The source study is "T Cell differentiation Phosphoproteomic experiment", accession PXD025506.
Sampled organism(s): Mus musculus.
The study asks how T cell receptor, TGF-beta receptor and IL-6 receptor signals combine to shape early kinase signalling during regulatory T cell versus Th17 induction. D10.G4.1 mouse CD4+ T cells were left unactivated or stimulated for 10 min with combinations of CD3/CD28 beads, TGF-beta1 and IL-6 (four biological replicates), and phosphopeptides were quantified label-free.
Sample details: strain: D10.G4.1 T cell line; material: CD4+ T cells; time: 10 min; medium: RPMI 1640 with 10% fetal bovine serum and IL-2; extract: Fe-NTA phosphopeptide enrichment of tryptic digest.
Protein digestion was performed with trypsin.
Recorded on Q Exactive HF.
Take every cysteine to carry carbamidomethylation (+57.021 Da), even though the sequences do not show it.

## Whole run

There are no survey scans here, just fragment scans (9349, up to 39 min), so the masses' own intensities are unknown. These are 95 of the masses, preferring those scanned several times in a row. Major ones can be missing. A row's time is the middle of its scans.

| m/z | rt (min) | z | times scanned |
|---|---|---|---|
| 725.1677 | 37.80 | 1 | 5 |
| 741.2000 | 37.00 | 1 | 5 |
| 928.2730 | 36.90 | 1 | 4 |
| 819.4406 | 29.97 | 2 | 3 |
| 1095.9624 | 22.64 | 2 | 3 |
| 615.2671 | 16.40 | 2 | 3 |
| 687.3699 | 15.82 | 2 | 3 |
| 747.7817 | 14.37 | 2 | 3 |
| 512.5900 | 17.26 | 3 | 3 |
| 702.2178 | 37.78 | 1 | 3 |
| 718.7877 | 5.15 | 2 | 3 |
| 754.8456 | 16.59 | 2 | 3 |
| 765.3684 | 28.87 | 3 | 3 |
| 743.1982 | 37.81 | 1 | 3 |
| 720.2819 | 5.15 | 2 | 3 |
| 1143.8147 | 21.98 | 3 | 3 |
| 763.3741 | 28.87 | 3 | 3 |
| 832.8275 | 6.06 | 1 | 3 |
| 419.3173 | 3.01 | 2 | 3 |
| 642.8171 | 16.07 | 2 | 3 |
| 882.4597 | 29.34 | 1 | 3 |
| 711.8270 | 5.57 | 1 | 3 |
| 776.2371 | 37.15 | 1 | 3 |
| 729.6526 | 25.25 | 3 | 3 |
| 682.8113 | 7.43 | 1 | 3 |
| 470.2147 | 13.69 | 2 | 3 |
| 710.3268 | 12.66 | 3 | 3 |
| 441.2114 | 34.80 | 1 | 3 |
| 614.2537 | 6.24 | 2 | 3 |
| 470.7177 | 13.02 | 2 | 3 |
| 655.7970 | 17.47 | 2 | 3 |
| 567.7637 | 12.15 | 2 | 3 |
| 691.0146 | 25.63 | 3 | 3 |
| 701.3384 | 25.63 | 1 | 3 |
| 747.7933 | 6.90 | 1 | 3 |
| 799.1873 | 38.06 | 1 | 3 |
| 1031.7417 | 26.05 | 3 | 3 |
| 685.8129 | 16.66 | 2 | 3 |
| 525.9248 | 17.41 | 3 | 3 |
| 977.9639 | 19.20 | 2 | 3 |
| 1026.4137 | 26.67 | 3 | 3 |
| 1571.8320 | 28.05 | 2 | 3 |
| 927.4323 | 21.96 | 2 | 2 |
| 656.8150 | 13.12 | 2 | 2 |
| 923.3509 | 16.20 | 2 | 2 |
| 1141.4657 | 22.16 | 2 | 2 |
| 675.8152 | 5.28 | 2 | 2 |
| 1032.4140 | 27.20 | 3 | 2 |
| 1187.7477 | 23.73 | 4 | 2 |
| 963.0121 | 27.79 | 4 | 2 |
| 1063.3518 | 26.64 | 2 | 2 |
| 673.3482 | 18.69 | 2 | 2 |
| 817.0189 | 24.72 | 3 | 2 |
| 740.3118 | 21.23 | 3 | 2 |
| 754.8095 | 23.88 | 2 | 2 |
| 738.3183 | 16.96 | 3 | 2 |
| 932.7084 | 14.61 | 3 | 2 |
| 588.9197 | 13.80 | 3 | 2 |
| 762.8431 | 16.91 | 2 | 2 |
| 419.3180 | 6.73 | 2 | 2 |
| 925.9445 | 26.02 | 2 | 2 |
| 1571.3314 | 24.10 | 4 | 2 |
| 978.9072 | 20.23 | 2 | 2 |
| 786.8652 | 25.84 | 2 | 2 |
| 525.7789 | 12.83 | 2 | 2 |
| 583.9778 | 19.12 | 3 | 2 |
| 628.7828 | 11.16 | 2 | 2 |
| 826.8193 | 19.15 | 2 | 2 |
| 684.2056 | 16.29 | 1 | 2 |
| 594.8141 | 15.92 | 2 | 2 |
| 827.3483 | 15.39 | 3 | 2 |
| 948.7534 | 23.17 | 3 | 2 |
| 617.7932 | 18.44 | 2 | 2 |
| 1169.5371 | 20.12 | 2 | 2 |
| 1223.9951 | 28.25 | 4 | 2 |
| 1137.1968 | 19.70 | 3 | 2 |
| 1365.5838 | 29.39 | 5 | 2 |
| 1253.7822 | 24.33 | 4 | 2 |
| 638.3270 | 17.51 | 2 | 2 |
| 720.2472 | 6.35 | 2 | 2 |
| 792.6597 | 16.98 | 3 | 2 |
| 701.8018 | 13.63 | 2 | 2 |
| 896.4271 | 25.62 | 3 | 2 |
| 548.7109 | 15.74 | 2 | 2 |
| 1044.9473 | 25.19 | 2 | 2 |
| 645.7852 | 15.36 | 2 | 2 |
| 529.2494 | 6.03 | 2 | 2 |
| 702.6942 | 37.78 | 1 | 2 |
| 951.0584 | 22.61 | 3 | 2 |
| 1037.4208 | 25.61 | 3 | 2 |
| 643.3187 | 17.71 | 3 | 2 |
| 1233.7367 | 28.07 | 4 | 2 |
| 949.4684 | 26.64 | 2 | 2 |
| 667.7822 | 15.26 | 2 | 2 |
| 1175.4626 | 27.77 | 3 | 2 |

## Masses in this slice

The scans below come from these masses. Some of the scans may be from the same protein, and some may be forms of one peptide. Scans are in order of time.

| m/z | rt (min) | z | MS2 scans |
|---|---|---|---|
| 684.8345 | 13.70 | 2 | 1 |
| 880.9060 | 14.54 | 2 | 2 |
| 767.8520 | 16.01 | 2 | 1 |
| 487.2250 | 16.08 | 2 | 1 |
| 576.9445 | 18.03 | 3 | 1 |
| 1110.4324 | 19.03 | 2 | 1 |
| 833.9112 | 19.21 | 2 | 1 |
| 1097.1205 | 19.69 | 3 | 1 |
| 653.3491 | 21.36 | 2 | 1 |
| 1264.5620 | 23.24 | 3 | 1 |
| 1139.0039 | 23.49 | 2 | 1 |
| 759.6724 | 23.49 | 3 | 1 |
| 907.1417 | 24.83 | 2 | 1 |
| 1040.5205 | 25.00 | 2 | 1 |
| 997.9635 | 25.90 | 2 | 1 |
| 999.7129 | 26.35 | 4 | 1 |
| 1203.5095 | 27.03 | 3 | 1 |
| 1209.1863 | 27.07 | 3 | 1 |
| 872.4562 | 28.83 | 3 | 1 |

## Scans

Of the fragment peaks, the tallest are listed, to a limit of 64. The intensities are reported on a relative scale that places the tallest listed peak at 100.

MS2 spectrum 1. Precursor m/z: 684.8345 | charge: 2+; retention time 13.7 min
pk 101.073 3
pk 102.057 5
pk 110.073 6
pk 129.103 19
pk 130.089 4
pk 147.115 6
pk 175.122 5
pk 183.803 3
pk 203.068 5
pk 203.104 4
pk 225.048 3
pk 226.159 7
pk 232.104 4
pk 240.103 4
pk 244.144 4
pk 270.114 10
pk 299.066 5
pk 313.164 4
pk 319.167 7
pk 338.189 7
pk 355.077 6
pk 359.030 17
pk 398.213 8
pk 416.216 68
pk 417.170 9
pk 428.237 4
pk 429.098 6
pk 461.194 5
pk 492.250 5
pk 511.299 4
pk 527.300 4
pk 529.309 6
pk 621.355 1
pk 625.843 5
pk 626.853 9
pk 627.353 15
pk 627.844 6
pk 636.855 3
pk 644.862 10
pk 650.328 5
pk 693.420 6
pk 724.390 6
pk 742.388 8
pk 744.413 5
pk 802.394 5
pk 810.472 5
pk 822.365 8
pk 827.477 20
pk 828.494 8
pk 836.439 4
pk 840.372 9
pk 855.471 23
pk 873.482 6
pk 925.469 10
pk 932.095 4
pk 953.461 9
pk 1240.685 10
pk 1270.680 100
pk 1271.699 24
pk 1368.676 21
Putative peptide: RSS(+79.97)TLSQLPGDK, probability 65%; or RSST(+79.97)LSQLPGDK, probability 20%; or RSSTLS(+79.97)QLPGDK, probability 5%; or RS(+79.97)STLSQLPGDK, probability 5%
Same sequence; the site is what is uncertain.
From: C-Jun-amino-terminal kinase-interacting protein 4 (Spag9, Q58A65)
Fragment ions (best match): 101.073 -> imm Q; 129.103 -> y1-H2O; 130.089 -> y1-NH3; 147.115 -> y1; 244.144 -> b2; 270.114 -> internal PGD; 313.164 -> b3-H3PO4; 319.167 -> y3; 398.213 -> y4-H2O; 416.216 -> y4; 428.237 -> b8-H3PO4++; 511.299 -> y5-H2O; 527.300 -> b5-H3PO4; 529.309 -> y5; 742.388 -> b7-H3PO4; 822.365 -> b7-H2O; 840.372 -> b7; 855.471 -> b8-H3PO4; 953.461 -> b8; 1368.676 -> precursor

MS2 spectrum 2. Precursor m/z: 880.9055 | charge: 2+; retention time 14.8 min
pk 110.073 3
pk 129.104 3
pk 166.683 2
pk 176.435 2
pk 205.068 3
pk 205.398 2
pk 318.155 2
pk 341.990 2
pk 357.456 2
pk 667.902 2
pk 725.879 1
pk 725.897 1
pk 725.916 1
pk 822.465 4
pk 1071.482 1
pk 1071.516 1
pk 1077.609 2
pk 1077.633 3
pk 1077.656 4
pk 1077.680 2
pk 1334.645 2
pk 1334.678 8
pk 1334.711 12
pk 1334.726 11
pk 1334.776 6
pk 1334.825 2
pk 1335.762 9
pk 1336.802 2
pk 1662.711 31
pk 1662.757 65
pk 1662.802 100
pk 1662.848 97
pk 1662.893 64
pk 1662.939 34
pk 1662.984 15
Putative peptide: S(+79.97)GSDAGEVRPPTPASPR, probability 45%; or SGS(+79.97)DAGEVRPPTPASPR, probability 10%
Same sequence; the site is what is uncertain.
From: Signal-induced proliferation-associated protein 1 (Sipa1, P46062), if the peptide is right
Fragment ions (best match): 1077.609 -> y10; 1334.711 -> y13

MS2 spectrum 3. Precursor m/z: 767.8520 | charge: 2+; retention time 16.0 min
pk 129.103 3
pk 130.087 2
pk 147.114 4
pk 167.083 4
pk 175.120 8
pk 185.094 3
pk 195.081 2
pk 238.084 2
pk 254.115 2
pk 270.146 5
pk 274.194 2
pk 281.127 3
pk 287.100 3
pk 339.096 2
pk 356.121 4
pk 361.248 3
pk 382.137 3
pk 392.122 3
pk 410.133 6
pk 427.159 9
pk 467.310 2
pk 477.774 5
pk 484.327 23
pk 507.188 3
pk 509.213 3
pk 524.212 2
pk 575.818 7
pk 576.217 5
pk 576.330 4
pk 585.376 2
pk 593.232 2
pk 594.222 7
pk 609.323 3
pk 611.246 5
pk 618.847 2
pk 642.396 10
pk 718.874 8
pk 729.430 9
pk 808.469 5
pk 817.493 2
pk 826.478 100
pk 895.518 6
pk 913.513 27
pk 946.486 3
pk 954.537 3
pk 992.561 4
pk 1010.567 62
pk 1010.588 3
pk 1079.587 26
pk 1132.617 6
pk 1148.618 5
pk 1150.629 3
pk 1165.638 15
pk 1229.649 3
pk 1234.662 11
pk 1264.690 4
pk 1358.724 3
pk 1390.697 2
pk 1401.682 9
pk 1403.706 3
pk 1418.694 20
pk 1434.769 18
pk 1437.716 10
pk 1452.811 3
Putative peptide: GDNAS(+79.97)PSPSGTPLVR, probability 99%
From: Superkiller complex protein 2 (Skic2, Q6NZR5)
Fragment ions: 167.083 -> internal PS-H2O; 175.120 -> y1; 185.094 -> internal PS; 287.100 -> b3; 427.159 -> b5-H3PO4; 484.327 -> y4; 524.212 -> b6-H3PO4; 575.818 -> y12-H3PO4++; 585.376 -> y5; 611.246 -> b7-H3PO4; 642.396 -> y6; 729.430 -> y7; 808.469 -> y8-H2O; 826.478 -> y8; 913.513 -> y9; 992.561 -> y10-H2O; 1010.567 -> y10; 1079.587 -> y11-H3PO4; 1150.629 -> y12-H3PO4

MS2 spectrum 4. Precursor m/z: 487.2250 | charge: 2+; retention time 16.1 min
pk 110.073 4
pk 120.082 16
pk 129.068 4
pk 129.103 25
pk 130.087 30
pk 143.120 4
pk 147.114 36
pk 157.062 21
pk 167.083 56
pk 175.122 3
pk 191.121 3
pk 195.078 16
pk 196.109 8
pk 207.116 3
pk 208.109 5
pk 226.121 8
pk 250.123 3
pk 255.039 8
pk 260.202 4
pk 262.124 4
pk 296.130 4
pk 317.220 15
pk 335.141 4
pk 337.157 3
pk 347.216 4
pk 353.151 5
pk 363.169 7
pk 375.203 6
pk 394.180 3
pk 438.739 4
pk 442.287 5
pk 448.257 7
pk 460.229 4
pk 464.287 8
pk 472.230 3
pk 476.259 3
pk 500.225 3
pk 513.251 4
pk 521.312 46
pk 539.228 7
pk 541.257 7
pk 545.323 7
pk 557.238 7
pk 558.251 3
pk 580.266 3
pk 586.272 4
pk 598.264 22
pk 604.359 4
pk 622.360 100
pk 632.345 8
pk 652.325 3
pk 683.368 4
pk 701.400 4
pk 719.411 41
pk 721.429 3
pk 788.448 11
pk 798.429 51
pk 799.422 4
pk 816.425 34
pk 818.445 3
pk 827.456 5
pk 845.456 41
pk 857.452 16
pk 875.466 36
Putative peptide: SS(+79.97)PTGFGIK, probability 80%; or S(+79.97)SPTGFGIK, probability 15%
Same sequence; the site is what is uncertain.
From: Zinc finger CCCH-type antiviral protein 1 (Zc3hav1, Q3UPF5)
Fragment ions (best match): 120.082 -> imm F; 129.103 -> y1-H2O; 130.087 -> y1-NH3; 147.114 -> y1; 157.062 -> b2-H3PO4; 255.039 -> b2; 260.202 -> y2; 317.220 -> y3; 363.169 -> internal TGFG; 375.203 -> internal GFGI; 464.287 -> y4; 521.312 -> y5; 622.360 -> y6; 701.400 -> y7-H2O; 719.411 -> y7

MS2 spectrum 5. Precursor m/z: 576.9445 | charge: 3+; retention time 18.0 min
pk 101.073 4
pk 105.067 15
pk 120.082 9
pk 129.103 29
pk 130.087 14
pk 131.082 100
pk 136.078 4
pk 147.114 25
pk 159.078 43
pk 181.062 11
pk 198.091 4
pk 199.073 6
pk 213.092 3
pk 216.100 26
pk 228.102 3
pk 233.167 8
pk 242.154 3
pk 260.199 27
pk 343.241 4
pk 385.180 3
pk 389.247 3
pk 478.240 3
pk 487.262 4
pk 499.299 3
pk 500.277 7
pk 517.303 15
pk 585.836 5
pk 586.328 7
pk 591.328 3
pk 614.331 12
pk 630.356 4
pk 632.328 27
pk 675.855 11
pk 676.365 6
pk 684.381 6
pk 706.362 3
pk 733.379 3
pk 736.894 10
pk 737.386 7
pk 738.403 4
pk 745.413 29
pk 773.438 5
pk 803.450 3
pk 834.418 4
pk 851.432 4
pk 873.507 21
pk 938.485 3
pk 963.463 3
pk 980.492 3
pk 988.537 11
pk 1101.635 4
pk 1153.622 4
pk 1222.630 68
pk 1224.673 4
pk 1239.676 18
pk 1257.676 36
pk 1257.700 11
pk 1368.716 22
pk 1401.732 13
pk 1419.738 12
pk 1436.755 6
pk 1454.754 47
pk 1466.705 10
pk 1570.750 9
Putative peptide: SASQSS(+79.97)LDKLDQELK, probability 85%; or SASQS(+79.97)SLDKLDQELK, probability 10%; or SAS(+79.97)QSSLDKLDQELK, probability 5%
Same sequence; the site is what is uncertain.
From: C-Jun-amino-terminal kinase-interacting protein 4 (Spag9, Q58A65)
Fragment ions (best match): 101.073 -> imm Q; 129.103 -> y1-H2O; 130.087 -> y1-NH3; 131.082 -> a2; 147.114 -> y1; 159.078 -> b2; 216.100 -> internal SQ; 228.102 -> b3-H2O; 260.199 -> y2; 389.247 -> y3; 500.277 -> y4-NH3; 517.303 -> y4; 632.328 -> y5; 736.894 -> y13-H3PO4++; 745.413 -> y6; 873.507 -> y7; 988.537 -> y8; 1101.635 -> y9; 1257.676 -> y11-H3PO4; 1466.705 -> y12-NH3; 1570.750 -> y13

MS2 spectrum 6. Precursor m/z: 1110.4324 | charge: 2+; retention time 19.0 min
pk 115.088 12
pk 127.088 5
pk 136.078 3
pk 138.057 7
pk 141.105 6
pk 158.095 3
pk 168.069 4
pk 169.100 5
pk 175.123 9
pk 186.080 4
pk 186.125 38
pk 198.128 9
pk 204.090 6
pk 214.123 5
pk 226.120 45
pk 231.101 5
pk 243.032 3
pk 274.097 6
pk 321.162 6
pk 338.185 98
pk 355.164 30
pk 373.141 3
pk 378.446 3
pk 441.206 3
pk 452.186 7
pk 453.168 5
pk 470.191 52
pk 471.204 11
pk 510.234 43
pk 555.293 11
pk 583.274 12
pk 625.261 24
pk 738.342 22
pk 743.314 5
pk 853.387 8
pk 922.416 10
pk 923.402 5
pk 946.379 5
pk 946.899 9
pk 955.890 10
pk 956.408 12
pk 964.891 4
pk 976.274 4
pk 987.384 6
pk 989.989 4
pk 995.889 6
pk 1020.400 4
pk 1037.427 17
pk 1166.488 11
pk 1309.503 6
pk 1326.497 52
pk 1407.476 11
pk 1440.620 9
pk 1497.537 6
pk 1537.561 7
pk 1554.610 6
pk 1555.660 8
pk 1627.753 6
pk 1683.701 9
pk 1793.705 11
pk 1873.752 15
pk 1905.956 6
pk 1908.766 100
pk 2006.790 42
Putative peptide: NVPQEDICEDS(+79.97)DIDGDYR, probability 99%
From: Importin subunit alpha-3 (Kpna4, O35343)
Fragment ions: 136.078 -> imm Y; 158.095 -> y1-NH3; 175.123 -> y1; 186.125 -> a2; 214.123 -> b2; 226.120 -> internal PQ; 321.162 -> y2-NH3; 338.185 -> y2; 355.164 -> internal PQE; 470.191 -> internal PQED; 510.234 -> y4; 583.274 -> internal PQEDI; 625.261 -> y5; 738.342 -> y6; 853.387 -> y7; 956.408 -> b8; 1037.427 -> y9-H3PO4; 1326.497 -> y11-H3PO4; 1537.561 -> y12; 1554.610 -> y13-H3PO4; 1908.766 -> y16-H3PO4

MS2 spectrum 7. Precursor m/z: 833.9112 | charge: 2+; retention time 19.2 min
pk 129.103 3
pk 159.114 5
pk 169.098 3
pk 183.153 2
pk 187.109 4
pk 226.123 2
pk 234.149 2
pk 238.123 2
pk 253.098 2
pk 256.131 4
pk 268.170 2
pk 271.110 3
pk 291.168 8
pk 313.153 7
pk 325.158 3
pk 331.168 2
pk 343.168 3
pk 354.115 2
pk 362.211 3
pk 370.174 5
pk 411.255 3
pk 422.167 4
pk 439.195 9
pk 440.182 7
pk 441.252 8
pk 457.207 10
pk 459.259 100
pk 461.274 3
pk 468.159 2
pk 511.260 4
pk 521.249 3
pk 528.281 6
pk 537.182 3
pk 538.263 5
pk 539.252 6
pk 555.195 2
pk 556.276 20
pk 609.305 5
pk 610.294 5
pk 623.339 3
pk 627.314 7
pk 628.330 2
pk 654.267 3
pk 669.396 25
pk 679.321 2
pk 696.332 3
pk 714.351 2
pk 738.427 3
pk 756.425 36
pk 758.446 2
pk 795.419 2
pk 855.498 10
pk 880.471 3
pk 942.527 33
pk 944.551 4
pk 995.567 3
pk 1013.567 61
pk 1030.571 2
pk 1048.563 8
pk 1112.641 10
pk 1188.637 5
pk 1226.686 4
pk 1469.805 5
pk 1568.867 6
Putative peptide: SVS(+79.97)SNVASVSPIPAGSK, probability 75%; or S(+79.97)VSSNVASVSPIPAGSK, probability 15%; or SVSS(+79.97)NVASVSPIPAGSK, probability 5%
Same sequence; the site is what is uncertain.
From: Cytoplasmic dynein 1 light intermediate chain 1 (Dync1li1, Q8R1Q8)
Fragment ions (best match): 129.103 -> y1-H2O; 159.114 -> a2; 169.098 -> b2-H2O; 187.109 -> b2; 234.149 -> y2; 256.131 -> b3-H3PO4; 291.168 -> y3; 313.153 -> internal PAGS; 343.168 -> b4-H3PO4; 354.115 -> b3; 362.211 -> y4; 441.252 -> y5-H2O; 457.207 -> b5-H3PO4; 459.259 -> y5; 537.182 -> b5-H2O; 555.195 -> b5; 556.276 -> b6-H3PO4; 627.314 -> b7-H3PO4; 669.396 -> y7; 714.351 -> b8-H3PO4; 738.427 -> y8-H2O; 756.425 -> y8; 855.498 -> y9; 942.527 -> y10; 995.567 -> y11-H2O; 1013.567 -> y11; 1112.641 -> y12; 1226.686 -> y13

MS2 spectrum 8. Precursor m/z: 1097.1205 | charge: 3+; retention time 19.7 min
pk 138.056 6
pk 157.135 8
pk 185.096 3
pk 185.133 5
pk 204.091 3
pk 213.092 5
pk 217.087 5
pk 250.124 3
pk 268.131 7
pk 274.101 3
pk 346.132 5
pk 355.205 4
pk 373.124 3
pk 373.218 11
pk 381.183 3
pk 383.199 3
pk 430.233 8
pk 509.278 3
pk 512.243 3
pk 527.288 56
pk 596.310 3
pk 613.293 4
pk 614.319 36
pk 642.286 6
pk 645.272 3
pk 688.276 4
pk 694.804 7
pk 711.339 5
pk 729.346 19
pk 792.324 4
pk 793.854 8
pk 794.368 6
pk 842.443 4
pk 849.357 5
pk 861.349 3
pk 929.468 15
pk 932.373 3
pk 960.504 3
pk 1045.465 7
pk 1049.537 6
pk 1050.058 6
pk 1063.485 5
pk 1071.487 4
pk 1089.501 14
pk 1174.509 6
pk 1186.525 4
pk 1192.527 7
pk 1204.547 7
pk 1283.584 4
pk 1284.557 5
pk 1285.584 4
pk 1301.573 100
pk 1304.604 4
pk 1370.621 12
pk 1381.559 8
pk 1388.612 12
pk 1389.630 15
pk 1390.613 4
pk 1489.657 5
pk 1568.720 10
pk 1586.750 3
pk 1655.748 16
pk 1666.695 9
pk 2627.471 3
Putative peptide: ALSEEM(+15.99)GDTLEEGSAS(+79.97)PTSPDCSLDSPGPEK, probability 80%; or ALSEEM(+15.99)GDTLEEGS(+79.97)ASPTSPDCSLDSPGPEK, probability 5%
Same sequence; the site is what is uncertain.
From: SAM and SH3 domain-containing protein 3 (Sash3, Q8K352)
Fragment ions (best match): 157.135 -> a2; 185.133 -> b2; 355.205 -> y3-H2O; 373.218 -> y3; 381.183 -> internal PGPE; 383.199 -> b4-H2O; 430.233 -> y4; 509.278 -> y5-H2O; 512.243 -> b5-H2O; 527.288 -> y5; 596.310 -> y6-H2O; 614.319 -> y6; 642.286 -> y12-H2O++; 694.804 -> y13++; 711.339 -> y7-H2O; 729.346 -> y7; 793.854 -> y15++; 842.443 -> y8; 929.468 -> y9; 932.373 -> b9-H2O; 1045.465 -> b10-H2O; 1063.485 -> b10; 1071.487 -> y10-H2O; 1089.501 -> y10; 1174.509 -> b11-H2O; 1186.525 -> y11-H2O; 1192.527 -> b11; 1283.584 -> y12-H2O; 1284.557 -> y12-NH3; 1301.573 -> y12; 1370.621 -> y13-H2O; 1388.612 -> y13; 1489.657 -> y14; 1568.720 -> y15-H2O; 1655.748 -> y16-H3PO4

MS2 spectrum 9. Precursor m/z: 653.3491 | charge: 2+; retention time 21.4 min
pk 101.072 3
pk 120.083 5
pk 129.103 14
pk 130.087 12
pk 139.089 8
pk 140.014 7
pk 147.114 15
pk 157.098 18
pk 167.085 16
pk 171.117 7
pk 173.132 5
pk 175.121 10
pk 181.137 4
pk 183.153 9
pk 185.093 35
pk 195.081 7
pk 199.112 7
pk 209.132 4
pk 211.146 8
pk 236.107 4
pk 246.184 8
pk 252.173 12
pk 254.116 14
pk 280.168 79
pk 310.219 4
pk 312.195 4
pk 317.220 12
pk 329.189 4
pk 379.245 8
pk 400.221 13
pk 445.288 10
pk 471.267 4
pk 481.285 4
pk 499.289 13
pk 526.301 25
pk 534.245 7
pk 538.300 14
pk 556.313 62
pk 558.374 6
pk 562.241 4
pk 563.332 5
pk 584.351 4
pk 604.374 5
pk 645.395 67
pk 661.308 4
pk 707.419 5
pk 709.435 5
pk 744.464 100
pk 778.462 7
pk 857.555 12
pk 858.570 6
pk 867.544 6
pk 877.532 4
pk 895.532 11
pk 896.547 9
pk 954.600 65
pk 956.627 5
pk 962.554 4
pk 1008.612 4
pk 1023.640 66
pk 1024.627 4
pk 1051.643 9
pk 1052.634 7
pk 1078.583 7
Putative peptide: SPS(+79.97)PLVSLQAVK, probability 90%; or S(+79.97)PSPLVSLQAVK, probability 5%
Same sequence; the site is what is uncertain.
From: BLOC-2 complex member HPS5 (Hps5, P59438)
Fragment ions (best match): 101.072 -> imm Q; 129.103 -> y1-H2O; 130.087 -> y1-NH3; 147.114 -> y1; 157.098 -> a2; 167.085 -> b2-H2O; 185.093 -> b2; 246.184 -> y2; 254.116 -> b3-H3PO4; 317.220 -> y3; 400.221 -> internal SLQA; 445.288 -> y4; 558.374 -> y5; 562.241 -> b5; 563.332 -> b6-H3PO4; 645.395 -> y6; 661.308 -> b6; 744.464 -> y7; 857.555 -> y8; 954.600 -> y9; 962.554 -> b10-H3PO4; 1023.640 -> y10-H3PO4

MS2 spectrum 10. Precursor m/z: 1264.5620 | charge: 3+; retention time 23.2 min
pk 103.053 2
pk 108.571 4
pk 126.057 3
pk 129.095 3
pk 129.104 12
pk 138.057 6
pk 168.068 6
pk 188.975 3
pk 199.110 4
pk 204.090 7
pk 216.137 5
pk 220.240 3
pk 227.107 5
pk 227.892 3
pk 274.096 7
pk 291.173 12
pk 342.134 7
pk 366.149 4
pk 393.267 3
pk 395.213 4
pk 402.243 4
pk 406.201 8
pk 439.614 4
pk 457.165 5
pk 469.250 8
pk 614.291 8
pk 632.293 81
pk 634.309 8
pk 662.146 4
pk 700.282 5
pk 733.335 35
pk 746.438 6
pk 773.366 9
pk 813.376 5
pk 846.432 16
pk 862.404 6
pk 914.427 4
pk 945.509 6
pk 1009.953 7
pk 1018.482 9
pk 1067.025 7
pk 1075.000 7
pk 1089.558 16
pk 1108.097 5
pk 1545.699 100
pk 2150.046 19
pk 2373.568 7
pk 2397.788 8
Putative peptide: SKPSS(+79.97)PVVS(+79.97)EKEFNLDDNIPEDDSGVLTPEDSGK, probability 65%; or SKPS(+79.97)SPVVS(+79.97)EKEFNLDDNIPEDDSGVLTPEDSGK, probability 20%
Same sequence; the site is what is uncertain.
From: SAM and SH3 domain-containing protein 3 (Sash3, Q8K352)
Fragment ions (best match): 108.571 -> b2++; 129.104 -> y1-H2O; 199.110 -> b2-NH3; 216.137 -> b2; 227.107 -> internal PE; 291.173 -> y3; 342.134 -> internal PED; 406.201 -> y4; 469.250 -> b5-H3PO4; 614.291 -> y6-H2O; 632.293 -> y6; 733.335 -> y7; 773.366 -> y15++; 846.432 -> y8; 862.404 -> b8; 945.509 -> y9; 1075.000 -> b19-H3PO4++; 1089.558 -> y11; 1545.699 -> y15

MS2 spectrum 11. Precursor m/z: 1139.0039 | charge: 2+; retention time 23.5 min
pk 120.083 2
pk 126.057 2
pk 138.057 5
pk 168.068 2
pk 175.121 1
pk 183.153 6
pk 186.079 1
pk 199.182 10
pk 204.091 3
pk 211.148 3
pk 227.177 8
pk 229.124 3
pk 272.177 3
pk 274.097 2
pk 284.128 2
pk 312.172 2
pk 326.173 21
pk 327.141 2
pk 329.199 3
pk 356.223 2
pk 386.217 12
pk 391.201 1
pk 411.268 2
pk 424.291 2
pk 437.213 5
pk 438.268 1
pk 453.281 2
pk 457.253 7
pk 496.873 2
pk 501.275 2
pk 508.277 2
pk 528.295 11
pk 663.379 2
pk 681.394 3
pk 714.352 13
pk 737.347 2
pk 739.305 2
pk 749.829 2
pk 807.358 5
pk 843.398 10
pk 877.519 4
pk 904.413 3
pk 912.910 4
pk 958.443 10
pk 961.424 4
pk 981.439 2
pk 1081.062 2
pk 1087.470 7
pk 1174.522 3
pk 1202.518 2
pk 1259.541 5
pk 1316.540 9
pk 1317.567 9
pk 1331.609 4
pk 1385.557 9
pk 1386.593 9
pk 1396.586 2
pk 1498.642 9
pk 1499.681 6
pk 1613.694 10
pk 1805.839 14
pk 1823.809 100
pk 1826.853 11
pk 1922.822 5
Putative peptide: LLEPLDLS(+79.97)GGDEDEGEAAGGPR, probability 99%
From: Superkiller complex protein 2 (Skic2, Q6NZR5)
Fragment ions: 175.121 -> y1; 199.182 -> a2; 227.177 -> b2; 272.177 -> y2; 312.172 -> y3-NH3; 326.173 -> internal PLD; 329.199 -> y3; 356.223 -> b3; 386.217 -> y4; 453.281 -> b4; 457.253 -> y5; 528.295 -> y6; 663.379 -> b6-H2O; 681.394 -> b6; 714.352 -> y8; 749.829 -> y16-H3PO4++; 807.358 -> y17-H3PO4++; 843.398 -> y9; 958.443 -> y10; 1087.470 -> y11; 1202.518 -> y12; 1259.541 -> y13; 1316.540 -> y14; 1385.557 -> y15-H3PO4; 1498.642 -> y16-H3PO4; 1613.694 -> y17-H3PO4; 1823.809 -> y19-H3PO4

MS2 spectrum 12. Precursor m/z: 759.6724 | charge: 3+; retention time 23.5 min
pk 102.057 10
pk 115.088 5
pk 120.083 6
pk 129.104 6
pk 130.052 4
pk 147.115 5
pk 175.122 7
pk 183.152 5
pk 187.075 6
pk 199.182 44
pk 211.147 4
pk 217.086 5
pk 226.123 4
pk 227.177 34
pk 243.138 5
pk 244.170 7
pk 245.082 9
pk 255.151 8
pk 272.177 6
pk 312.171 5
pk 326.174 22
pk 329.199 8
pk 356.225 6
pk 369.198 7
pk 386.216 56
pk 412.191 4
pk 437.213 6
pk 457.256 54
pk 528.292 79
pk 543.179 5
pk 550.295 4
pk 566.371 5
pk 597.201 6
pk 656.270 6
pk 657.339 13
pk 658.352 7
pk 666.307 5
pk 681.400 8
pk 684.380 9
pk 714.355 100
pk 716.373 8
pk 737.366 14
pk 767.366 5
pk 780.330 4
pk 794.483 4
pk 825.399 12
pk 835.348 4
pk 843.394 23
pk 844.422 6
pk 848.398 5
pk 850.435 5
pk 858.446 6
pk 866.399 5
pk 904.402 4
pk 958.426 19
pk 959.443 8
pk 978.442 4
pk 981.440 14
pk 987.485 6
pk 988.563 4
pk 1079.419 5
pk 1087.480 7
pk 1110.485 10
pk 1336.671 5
The same neutral mass as scan 11, at another charge and at about the same time. The peaks in common include that scan's y3, y4, y5, y6, y8, y9, y10 and y11.
Putative peptide: LLEPLDLS(+79.97)GGDEDEGEAAGGPR, probability 99%
From: Superkiller complex protein 2 (Skic2, Q6NZR5)
Fragment ions: 102.057 -> imm E; 175.122 -> y1; 183.152 -> internal PL-CO; 199.182 -> a2; 211.147 -> internal PL; 227.177 -> b2; 243.138 -> internal LE; 255.151 -> y2-NH3; 272.177 -> y2; 312.171 -> y3-NH3; 326.174 -> internal PLD; 329.199 -> y3; 356.225 -> b3; 369.198 -> y4-NH3; 386.216 -> y4; 457.256 -> y5; 528.292 -> y6; 657.339 -> y7; 681.400 -> b6; 714.355 -> y8; 794.483 -> b7; 825.399 -> y9-H2O; 843.394 -> y9; 958.426 -> y10; 1087.480 -> y11

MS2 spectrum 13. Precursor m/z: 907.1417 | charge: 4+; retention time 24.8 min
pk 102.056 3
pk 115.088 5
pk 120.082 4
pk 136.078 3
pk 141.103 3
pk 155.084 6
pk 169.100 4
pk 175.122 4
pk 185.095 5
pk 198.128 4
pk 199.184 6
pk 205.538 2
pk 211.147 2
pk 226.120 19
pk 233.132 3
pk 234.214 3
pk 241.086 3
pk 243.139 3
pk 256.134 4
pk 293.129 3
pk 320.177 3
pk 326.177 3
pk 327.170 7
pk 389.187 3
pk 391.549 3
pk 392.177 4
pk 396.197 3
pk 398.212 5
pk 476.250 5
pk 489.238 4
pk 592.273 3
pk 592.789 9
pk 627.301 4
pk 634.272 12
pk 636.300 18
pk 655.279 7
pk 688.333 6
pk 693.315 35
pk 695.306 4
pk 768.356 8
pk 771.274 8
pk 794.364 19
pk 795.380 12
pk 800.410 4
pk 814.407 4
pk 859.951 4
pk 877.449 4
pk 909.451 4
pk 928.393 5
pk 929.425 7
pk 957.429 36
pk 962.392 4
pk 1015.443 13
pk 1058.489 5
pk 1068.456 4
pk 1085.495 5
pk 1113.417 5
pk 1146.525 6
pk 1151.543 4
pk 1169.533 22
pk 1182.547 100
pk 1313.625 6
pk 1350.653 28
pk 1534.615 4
Putative peptide: QTS(+79.97)TGSELCSPGPGSGSFLEESPAPQYTGPFCGR, probability 20%; or QTSTGSELCS(+79.97)PGPGSGSFLEESPAPQYTGPFCGR, probability 20%; or QTSTGS(+79.97)ELCSPGPGSGSFLEESPAPQYTGPFCGR, probability 15%; or QT(+79.97)STGSELCSPGPGSGSFLEESPAPQYTGPFCGR, probability 15%
Same sequence; the site is what is uncertain.
From: SAM and SH3 domain-containing protein 3 (Sash3, Q8K352), if the peptide is right
Fragment ions (best match): 102.056 -> imm E; 120.082 -> imm F; 136.078 -> imm Y; 141.103 -> internal PA-CO; 155.084 -> internal PG; 169.100 -> internal PA; 175.122 -> y1; 185.095 -> internal SP; 198.128 -> internal PQ-CO; 226.120 -> internal PQ; 243.139 -> internal EL; 256.134 -> internal SPA; 389.187 -> internal PQY; 392.177 -> y3; 627.301 -> y11++; 636.300 -> y5; 693.315 -> y6; 771.274 -> b7; 794.364 -> y7; 957.429 -> y8; 1068.456 -> y9-NH3; 1085.495 -> y9; 1113.417 -> b10-H2O; 1182.547 -> y10; 1350.653 -> y12

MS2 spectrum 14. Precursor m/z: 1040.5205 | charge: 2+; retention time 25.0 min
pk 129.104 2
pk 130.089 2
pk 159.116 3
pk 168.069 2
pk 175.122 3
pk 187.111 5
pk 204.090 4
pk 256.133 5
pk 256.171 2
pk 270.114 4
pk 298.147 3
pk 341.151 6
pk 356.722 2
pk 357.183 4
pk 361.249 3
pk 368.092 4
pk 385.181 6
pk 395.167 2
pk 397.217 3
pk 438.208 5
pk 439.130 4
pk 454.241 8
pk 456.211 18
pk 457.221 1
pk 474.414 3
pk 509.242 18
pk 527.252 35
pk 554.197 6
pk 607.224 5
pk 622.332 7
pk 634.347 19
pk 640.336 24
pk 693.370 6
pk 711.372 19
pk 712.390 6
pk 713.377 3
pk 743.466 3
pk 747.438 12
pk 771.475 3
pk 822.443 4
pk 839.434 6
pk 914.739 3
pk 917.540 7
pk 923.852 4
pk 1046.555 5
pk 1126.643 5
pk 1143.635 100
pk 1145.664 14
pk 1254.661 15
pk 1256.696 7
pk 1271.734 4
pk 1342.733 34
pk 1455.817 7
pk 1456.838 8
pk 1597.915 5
Putative peptide: SVS(+79.97)EAALAQPEGLLGTDTLK, probability 90%; or S(+79.97)VSEAALAQPEGLLGTDTLK, probability 5%
Same sequence; the site is what is uncertain.
From: Hormone-sensitive lipase (Lipe, P54310)
Fragment ions (best match): 129.104 -> y1-H2O; 130.089 -> y1-NH3; 159.116 -> a2; 187.111 -> b2; 256.133 -> b3-H3PO4; 256.171 -> internal AAL; 361.249 -> y3; 385.181 -> b4-H3PO4; 439.130 -> internal S(+79.97)EAA; 456.211 -> b5-H3PO4; 527.252 -> b6-H3PO4; 554.197 -> b5; 607.224 -> b6-H2O; 634.347 -> y6; 640.336 -> b7-H3PO4; 711.372 -> b8-H3PO4; 747.438 -> y7; 839.434 -> b9-H3PO4; 917.540 -> y9; 1143.635 -> y11; 1254.661 -> y12-NH3; 1342.733 -> y13; 1455.817 -> y14; 1597.915 -> y16

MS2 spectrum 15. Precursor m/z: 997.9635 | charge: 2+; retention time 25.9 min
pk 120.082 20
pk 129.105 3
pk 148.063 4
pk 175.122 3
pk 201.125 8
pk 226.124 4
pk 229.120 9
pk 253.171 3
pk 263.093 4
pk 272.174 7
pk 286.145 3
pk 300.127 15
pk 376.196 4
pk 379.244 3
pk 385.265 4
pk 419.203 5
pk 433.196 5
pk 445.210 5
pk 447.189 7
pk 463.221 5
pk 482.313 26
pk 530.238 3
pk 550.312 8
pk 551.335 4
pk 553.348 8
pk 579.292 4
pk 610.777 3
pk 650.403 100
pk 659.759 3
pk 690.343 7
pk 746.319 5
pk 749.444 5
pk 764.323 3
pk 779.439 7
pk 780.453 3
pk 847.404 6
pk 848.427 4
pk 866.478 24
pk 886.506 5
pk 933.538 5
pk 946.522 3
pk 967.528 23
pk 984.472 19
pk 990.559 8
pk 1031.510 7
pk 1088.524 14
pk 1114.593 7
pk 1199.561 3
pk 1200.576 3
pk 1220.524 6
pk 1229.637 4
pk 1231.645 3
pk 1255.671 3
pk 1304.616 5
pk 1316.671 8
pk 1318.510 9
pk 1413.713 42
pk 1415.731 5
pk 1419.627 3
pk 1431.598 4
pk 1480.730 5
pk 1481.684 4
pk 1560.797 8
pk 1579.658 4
Putative peptide: DLFSLDSEGPSPTS(+79.97)PPLR, probability 95%
From: PAXIP1-associated glutamate-rich protein 1A (Pagr1a, Q99L02)
Fragment ions: 120.082 -> imm F; 175.122 -> y1; 201.125 -> a2; 229.120 -> b2; 376.196 -> b3; 385.265 -> y3; 445.210 -> b4-H2O; 463.221 -> b4; 482.313 -> y4; 551.335 -> y5-H3PO4; 749.444 -> y7-H3PO4; 847.404 -> y7; 1031.510 -> y9; 1088.524 -> y10; 1199.561 -> y11-H2O; 1304.616 -> y12; 1419.627 -> y13

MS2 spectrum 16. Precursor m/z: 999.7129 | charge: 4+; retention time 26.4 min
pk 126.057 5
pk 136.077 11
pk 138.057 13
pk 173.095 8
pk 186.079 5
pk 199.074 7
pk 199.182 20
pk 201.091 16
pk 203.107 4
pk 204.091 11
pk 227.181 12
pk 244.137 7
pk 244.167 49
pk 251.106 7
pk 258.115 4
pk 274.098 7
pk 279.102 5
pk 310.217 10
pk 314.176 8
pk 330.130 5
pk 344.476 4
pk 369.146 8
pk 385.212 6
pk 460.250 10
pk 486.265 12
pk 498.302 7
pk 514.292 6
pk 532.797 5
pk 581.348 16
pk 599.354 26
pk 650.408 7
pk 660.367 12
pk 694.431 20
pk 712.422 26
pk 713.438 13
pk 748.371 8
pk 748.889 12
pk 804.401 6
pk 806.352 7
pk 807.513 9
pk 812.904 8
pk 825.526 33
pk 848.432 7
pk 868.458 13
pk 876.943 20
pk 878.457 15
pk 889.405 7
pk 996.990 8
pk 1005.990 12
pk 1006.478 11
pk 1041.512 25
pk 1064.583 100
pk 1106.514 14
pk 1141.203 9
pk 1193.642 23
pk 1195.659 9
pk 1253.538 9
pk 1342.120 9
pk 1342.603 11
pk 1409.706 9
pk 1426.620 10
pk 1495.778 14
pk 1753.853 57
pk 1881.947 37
Putative peptide: LLTAAELLLDY(+79.97)DTGSEEAEEGAESSQEPVAHTVSEPK, probability 30%; or LLTAAELLLDYDTGS(+79.97)EEAEEGAESSQEPVAHTVSEPK, probability 20%; or LLTAAELLLDYDT(+79.97)GSEEAEEGAESSQEPVAHTVSEPK, probability 10%
Same sequence; the site is what is uncertain.
From: SAM and SH3 domain-containing protein 3 (Sash3, Q8K352), if the peptide is right
Fragment ions (best match): 136.077 -> imm Y; 199.182 -> a2; 227.181 -> b2; 244.167 -> y2; 310.217 -> b3-H2O; 314.176 -> internal AEL; 330.130 -> internal EEA; 385.212 -> internal AAEL; 460.250 -> y4; 532.797 -> y10++; 599.354 -> b6; 660.367 -> y6; 694.431 -> b7-H2O; 712.422 -> b7; 748.371 -> y14++; 804.401 -> y15-NH3++; 807.513 -> b8-H2O; 812.904 -> y15++; 825.526 -> b8; 848.432 -> y16++; 868.458 -> y8; 876.943 -> y17++; 1005.990 -> y19++; 1041.512 -> y20++; 1064.583 -> y10; 1193.642 -> y11; 1495.778 -> y14

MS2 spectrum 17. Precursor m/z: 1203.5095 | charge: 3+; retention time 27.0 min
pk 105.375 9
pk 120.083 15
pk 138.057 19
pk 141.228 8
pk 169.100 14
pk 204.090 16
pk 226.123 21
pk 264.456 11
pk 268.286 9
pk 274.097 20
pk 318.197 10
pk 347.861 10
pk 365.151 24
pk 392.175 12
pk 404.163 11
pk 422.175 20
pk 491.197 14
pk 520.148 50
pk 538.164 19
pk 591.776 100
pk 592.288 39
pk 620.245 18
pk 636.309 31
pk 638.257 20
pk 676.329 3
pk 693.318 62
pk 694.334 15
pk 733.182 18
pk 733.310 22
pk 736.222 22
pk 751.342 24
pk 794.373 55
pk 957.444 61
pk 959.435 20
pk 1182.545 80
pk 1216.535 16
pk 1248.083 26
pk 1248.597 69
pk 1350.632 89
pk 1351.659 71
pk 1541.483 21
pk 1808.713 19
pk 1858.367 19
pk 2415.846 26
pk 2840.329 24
Putative peptide: (-17.03)-QTS(+79.97)TGSELCSPGPGSGSFLEESPAPQYTGPFCGR, probability 30%; or (-17.03)-QT(+79.97)STGSELCSPGPGSGSFLEESPAPQYTGPFCGR, probability 15%; or (-17.03)-QTST(+79.97)GSELCSPGPGSGSFLEESPAPQYTGPFCGR, probability 5%
Same sequence; the site is what is uncertain.
From: SAM and SH3 domain-containing protein 3 (Sash3, Q8K352), if the peptide is right
Fragment ions (best match): 120.083 -> imm F; 169.100 -> internal PA; 226.123 -> internal PQ; 392.175 -> y3; 520.148 -> b5-H2O; 538.164 -> b5; 591.776 -> y10++; 636.309 -> y5; 693.318 -> y6; 736.222 -> b7-H2O; 794.373 -> y7; 957.444 -> y8; 1182.545 -> y10; 1248.083 -> y24++; 1350.632 -> y12

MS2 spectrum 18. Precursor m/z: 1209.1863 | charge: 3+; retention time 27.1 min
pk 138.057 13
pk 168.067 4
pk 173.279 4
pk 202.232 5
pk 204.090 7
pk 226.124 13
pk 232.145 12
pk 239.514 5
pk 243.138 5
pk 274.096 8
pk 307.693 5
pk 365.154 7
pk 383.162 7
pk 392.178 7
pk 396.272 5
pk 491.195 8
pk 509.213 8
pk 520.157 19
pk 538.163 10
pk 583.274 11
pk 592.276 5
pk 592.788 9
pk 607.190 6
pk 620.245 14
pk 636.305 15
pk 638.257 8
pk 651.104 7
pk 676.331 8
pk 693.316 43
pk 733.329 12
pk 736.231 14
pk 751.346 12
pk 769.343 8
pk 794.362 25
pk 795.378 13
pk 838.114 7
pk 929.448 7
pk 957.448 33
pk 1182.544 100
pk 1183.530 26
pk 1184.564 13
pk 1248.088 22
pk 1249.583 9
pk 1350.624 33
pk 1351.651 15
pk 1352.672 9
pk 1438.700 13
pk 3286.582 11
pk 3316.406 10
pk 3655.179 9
Putative peptide: QTS(+79.97)TGSELCSPGPGSGSFLEESPAPQYTGPFCGR, probability 25%; or QT(+79.97)STGSELCSPGPGSGSFLEESPAPQYTGPFCGR, probability 15%; or QTSTGSELCS(+79.97)PGPGSGSFLEESPAPQYTGPFCGR, probability 5%; or QTST(+79.97)GSELCSPGPGSGSFLEESPAPQYTGPFCGR, probability 5%
Same sequence; the site is what is uncertain.
From: SAM and SH3 domain-containing protein 3 (Sash3, Q8K352), if the peptide is right
Fragment ions (best match): 232.145 -> y2; 392.178 -> y3; 538.163 -> b5-NH3; 583.274 -> y10-NH3++; 636.305 -> y5; 693.316 -> y6; 794.362 -> y7; 957.448 -> y8; 1182.544 -> y10; 1248.088 -> y24++; 1350.624 -> y12

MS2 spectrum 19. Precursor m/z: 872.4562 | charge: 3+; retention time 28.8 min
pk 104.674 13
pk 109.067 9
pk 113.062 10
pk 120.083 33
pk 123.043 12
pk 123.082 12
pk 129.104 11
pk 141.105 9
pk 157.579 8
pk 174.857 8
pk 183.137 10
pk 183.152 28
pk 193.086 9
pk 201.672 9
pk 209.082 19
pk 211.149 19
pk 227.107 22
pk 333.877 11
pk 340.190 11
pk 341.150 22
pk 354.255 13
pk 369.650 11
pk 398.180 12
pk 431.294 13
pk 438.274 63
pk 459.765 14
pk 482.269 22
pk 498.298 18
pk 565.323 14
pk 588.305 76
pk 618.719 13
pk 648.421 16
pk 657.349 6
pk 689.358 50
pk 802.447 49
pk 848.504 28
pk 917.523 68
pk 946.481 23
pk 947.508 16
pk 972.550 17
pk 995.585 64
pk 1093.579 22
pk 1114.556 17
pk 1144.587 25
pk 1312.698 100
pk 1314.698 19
Putative peptide: ERPIS(+79.97)LGIFPLPAGDGLLTPDTQK, probability 90%
From: C-Jun-amino-terminal kinase-interacting protein 4 (Spag9, Q58A65)
Fragment ions: 120.083 -> imm F; 129.104 -> y1-H2O; 183.152 -> internal PI-CO; 211.149 -> internal PI; 341.150 -> internal PAGD; 498.298 -> b9-H3PO4++; 565.323 -> b5-H3PO4; 588.305 -> y5; 689.358 -> y6; 802.447 -> y7; 848.504 -> b8-H3PO4; 946.481 -> b8; 972.550 -> y9; 995.585 -> b9-H3PO4; 1093.579 -> b9; 1144.587 -> y11; 1312.698 -> y13

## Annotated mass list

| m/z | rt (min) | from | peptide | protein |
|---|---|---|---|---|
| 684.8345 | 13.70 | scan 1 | RSS(+79.97)TLSQLPGDK (site uncertain) | Spag9 |
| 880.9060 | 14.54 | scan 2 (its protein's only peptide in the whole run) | S(+79.97)GSDAGEVRPPTPASPR (only a guess) | Sipa1, if the peptide is right (rests on one peptide) |
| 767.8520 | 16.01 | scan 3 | GDNAS(+79.97)PSPSGTPLVR | Skic2 |
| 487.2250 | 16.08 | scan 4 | SS(+79.97)PTGFGIK (site uncertain) | Zc3hav1 |
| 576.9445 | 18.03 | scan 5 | SASQSS(+79.97)LDKLDQELK (site uncertain) | Spag9 |
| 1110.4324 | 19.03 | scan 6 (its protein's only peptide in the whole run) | NVPQEDICEDS(+79.97)DIDGDYR | Kpna4 (rests on one peptide) |
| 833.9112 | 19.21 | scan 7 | SVS(+79.97)SNVASVSPIPAGSK (site uncertain) | Dync1li1 |
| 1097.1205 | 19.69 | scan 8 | ALSEEM(+15.99)GDTLEEGSAS(+79.97)PTSPDCSLDSPGPEK (site uncertain) | Sash3 |
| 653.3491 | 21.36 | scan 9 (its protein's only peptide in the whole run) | SPS(+79.97)PLVSLQAVK (site uncertain) | Hps5 (rests on one peptide) |
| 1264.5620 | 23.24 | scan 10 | SKPSS(+79.97)PVVS(+79.97)EKEFNLDDNIPEDDSGVLTPEDSGK (site uncertain) | Sash3 |
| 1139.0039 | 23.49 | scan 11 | LLEPLDLS(+79.97)GGDEDEGEAAGGPR | Skic2 |
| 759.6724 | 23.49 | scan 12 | LLEPLDLS(+79.97)GGDEDEGEAAGGPR | Skic2 |
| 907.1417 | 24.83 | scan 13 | QTS(+79.97)TGSELCSPGPGSGSFLEESPAPQYTGPFCGR (only a guess) | Sash3, if the peptide is right |
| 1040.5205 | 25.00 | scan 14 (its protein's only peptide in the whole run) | SVS(+79.97)EAALAQPEGLLGTDTLK (site uncertain) | Lipe (rests on one peptide) |
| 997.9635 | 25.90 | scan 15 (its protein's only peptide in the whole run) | DLFSLDSEGPSPTS(+79.97)PPLR | Pagr1a (rests on one peptide) |
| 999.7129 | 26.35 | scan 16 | LLTAAELLLDY(+79.97)DTGSEEAEEGAESSQEPVAHTVSEPK (only a guess) | Sash3, if the peptide is right |
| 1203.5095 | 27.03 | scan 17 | (-17.03)-QTS(+79.97)TGSELCSPGPGSGSFLEESPAPQYTGPFCGR (only a guess) | Sash3, if the peptide is right |
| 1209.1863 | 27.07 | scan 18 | QTS(+79.97)TGSELCSPGPGSGSFLEESPAPQYTGPFCGR (only a guess) | Sash3, if the peptide is right |
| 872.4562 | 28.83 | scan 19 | ERPIS(+79.97)LGIFPLPAGDGLLTPDTQK | Spag9 |

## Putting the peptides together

- Scans 1, 5 and 19: 3 peptides of C-Jun-amino-terminal kinase-interacting protein 4 (Spag9, Q58A65). These scans cover residues 199-222, 592-603 and 728-742 of its 1321 residues.
- Scans 3, 11 and 12: 2 peptides of Superkiller complex protein 2 (Skic2, Q6NZR5). These scans cover residues 214-250 of its 1244 residues.
- Scans 8 and 10: 2 peptides of SAM and SH3 domain-containing protein 3 (Sash3, Q8K352). These scans cover residues 34-67 and 95-125 of its 380 residues. Scans 13, 16, 17 and 18 may belong here too.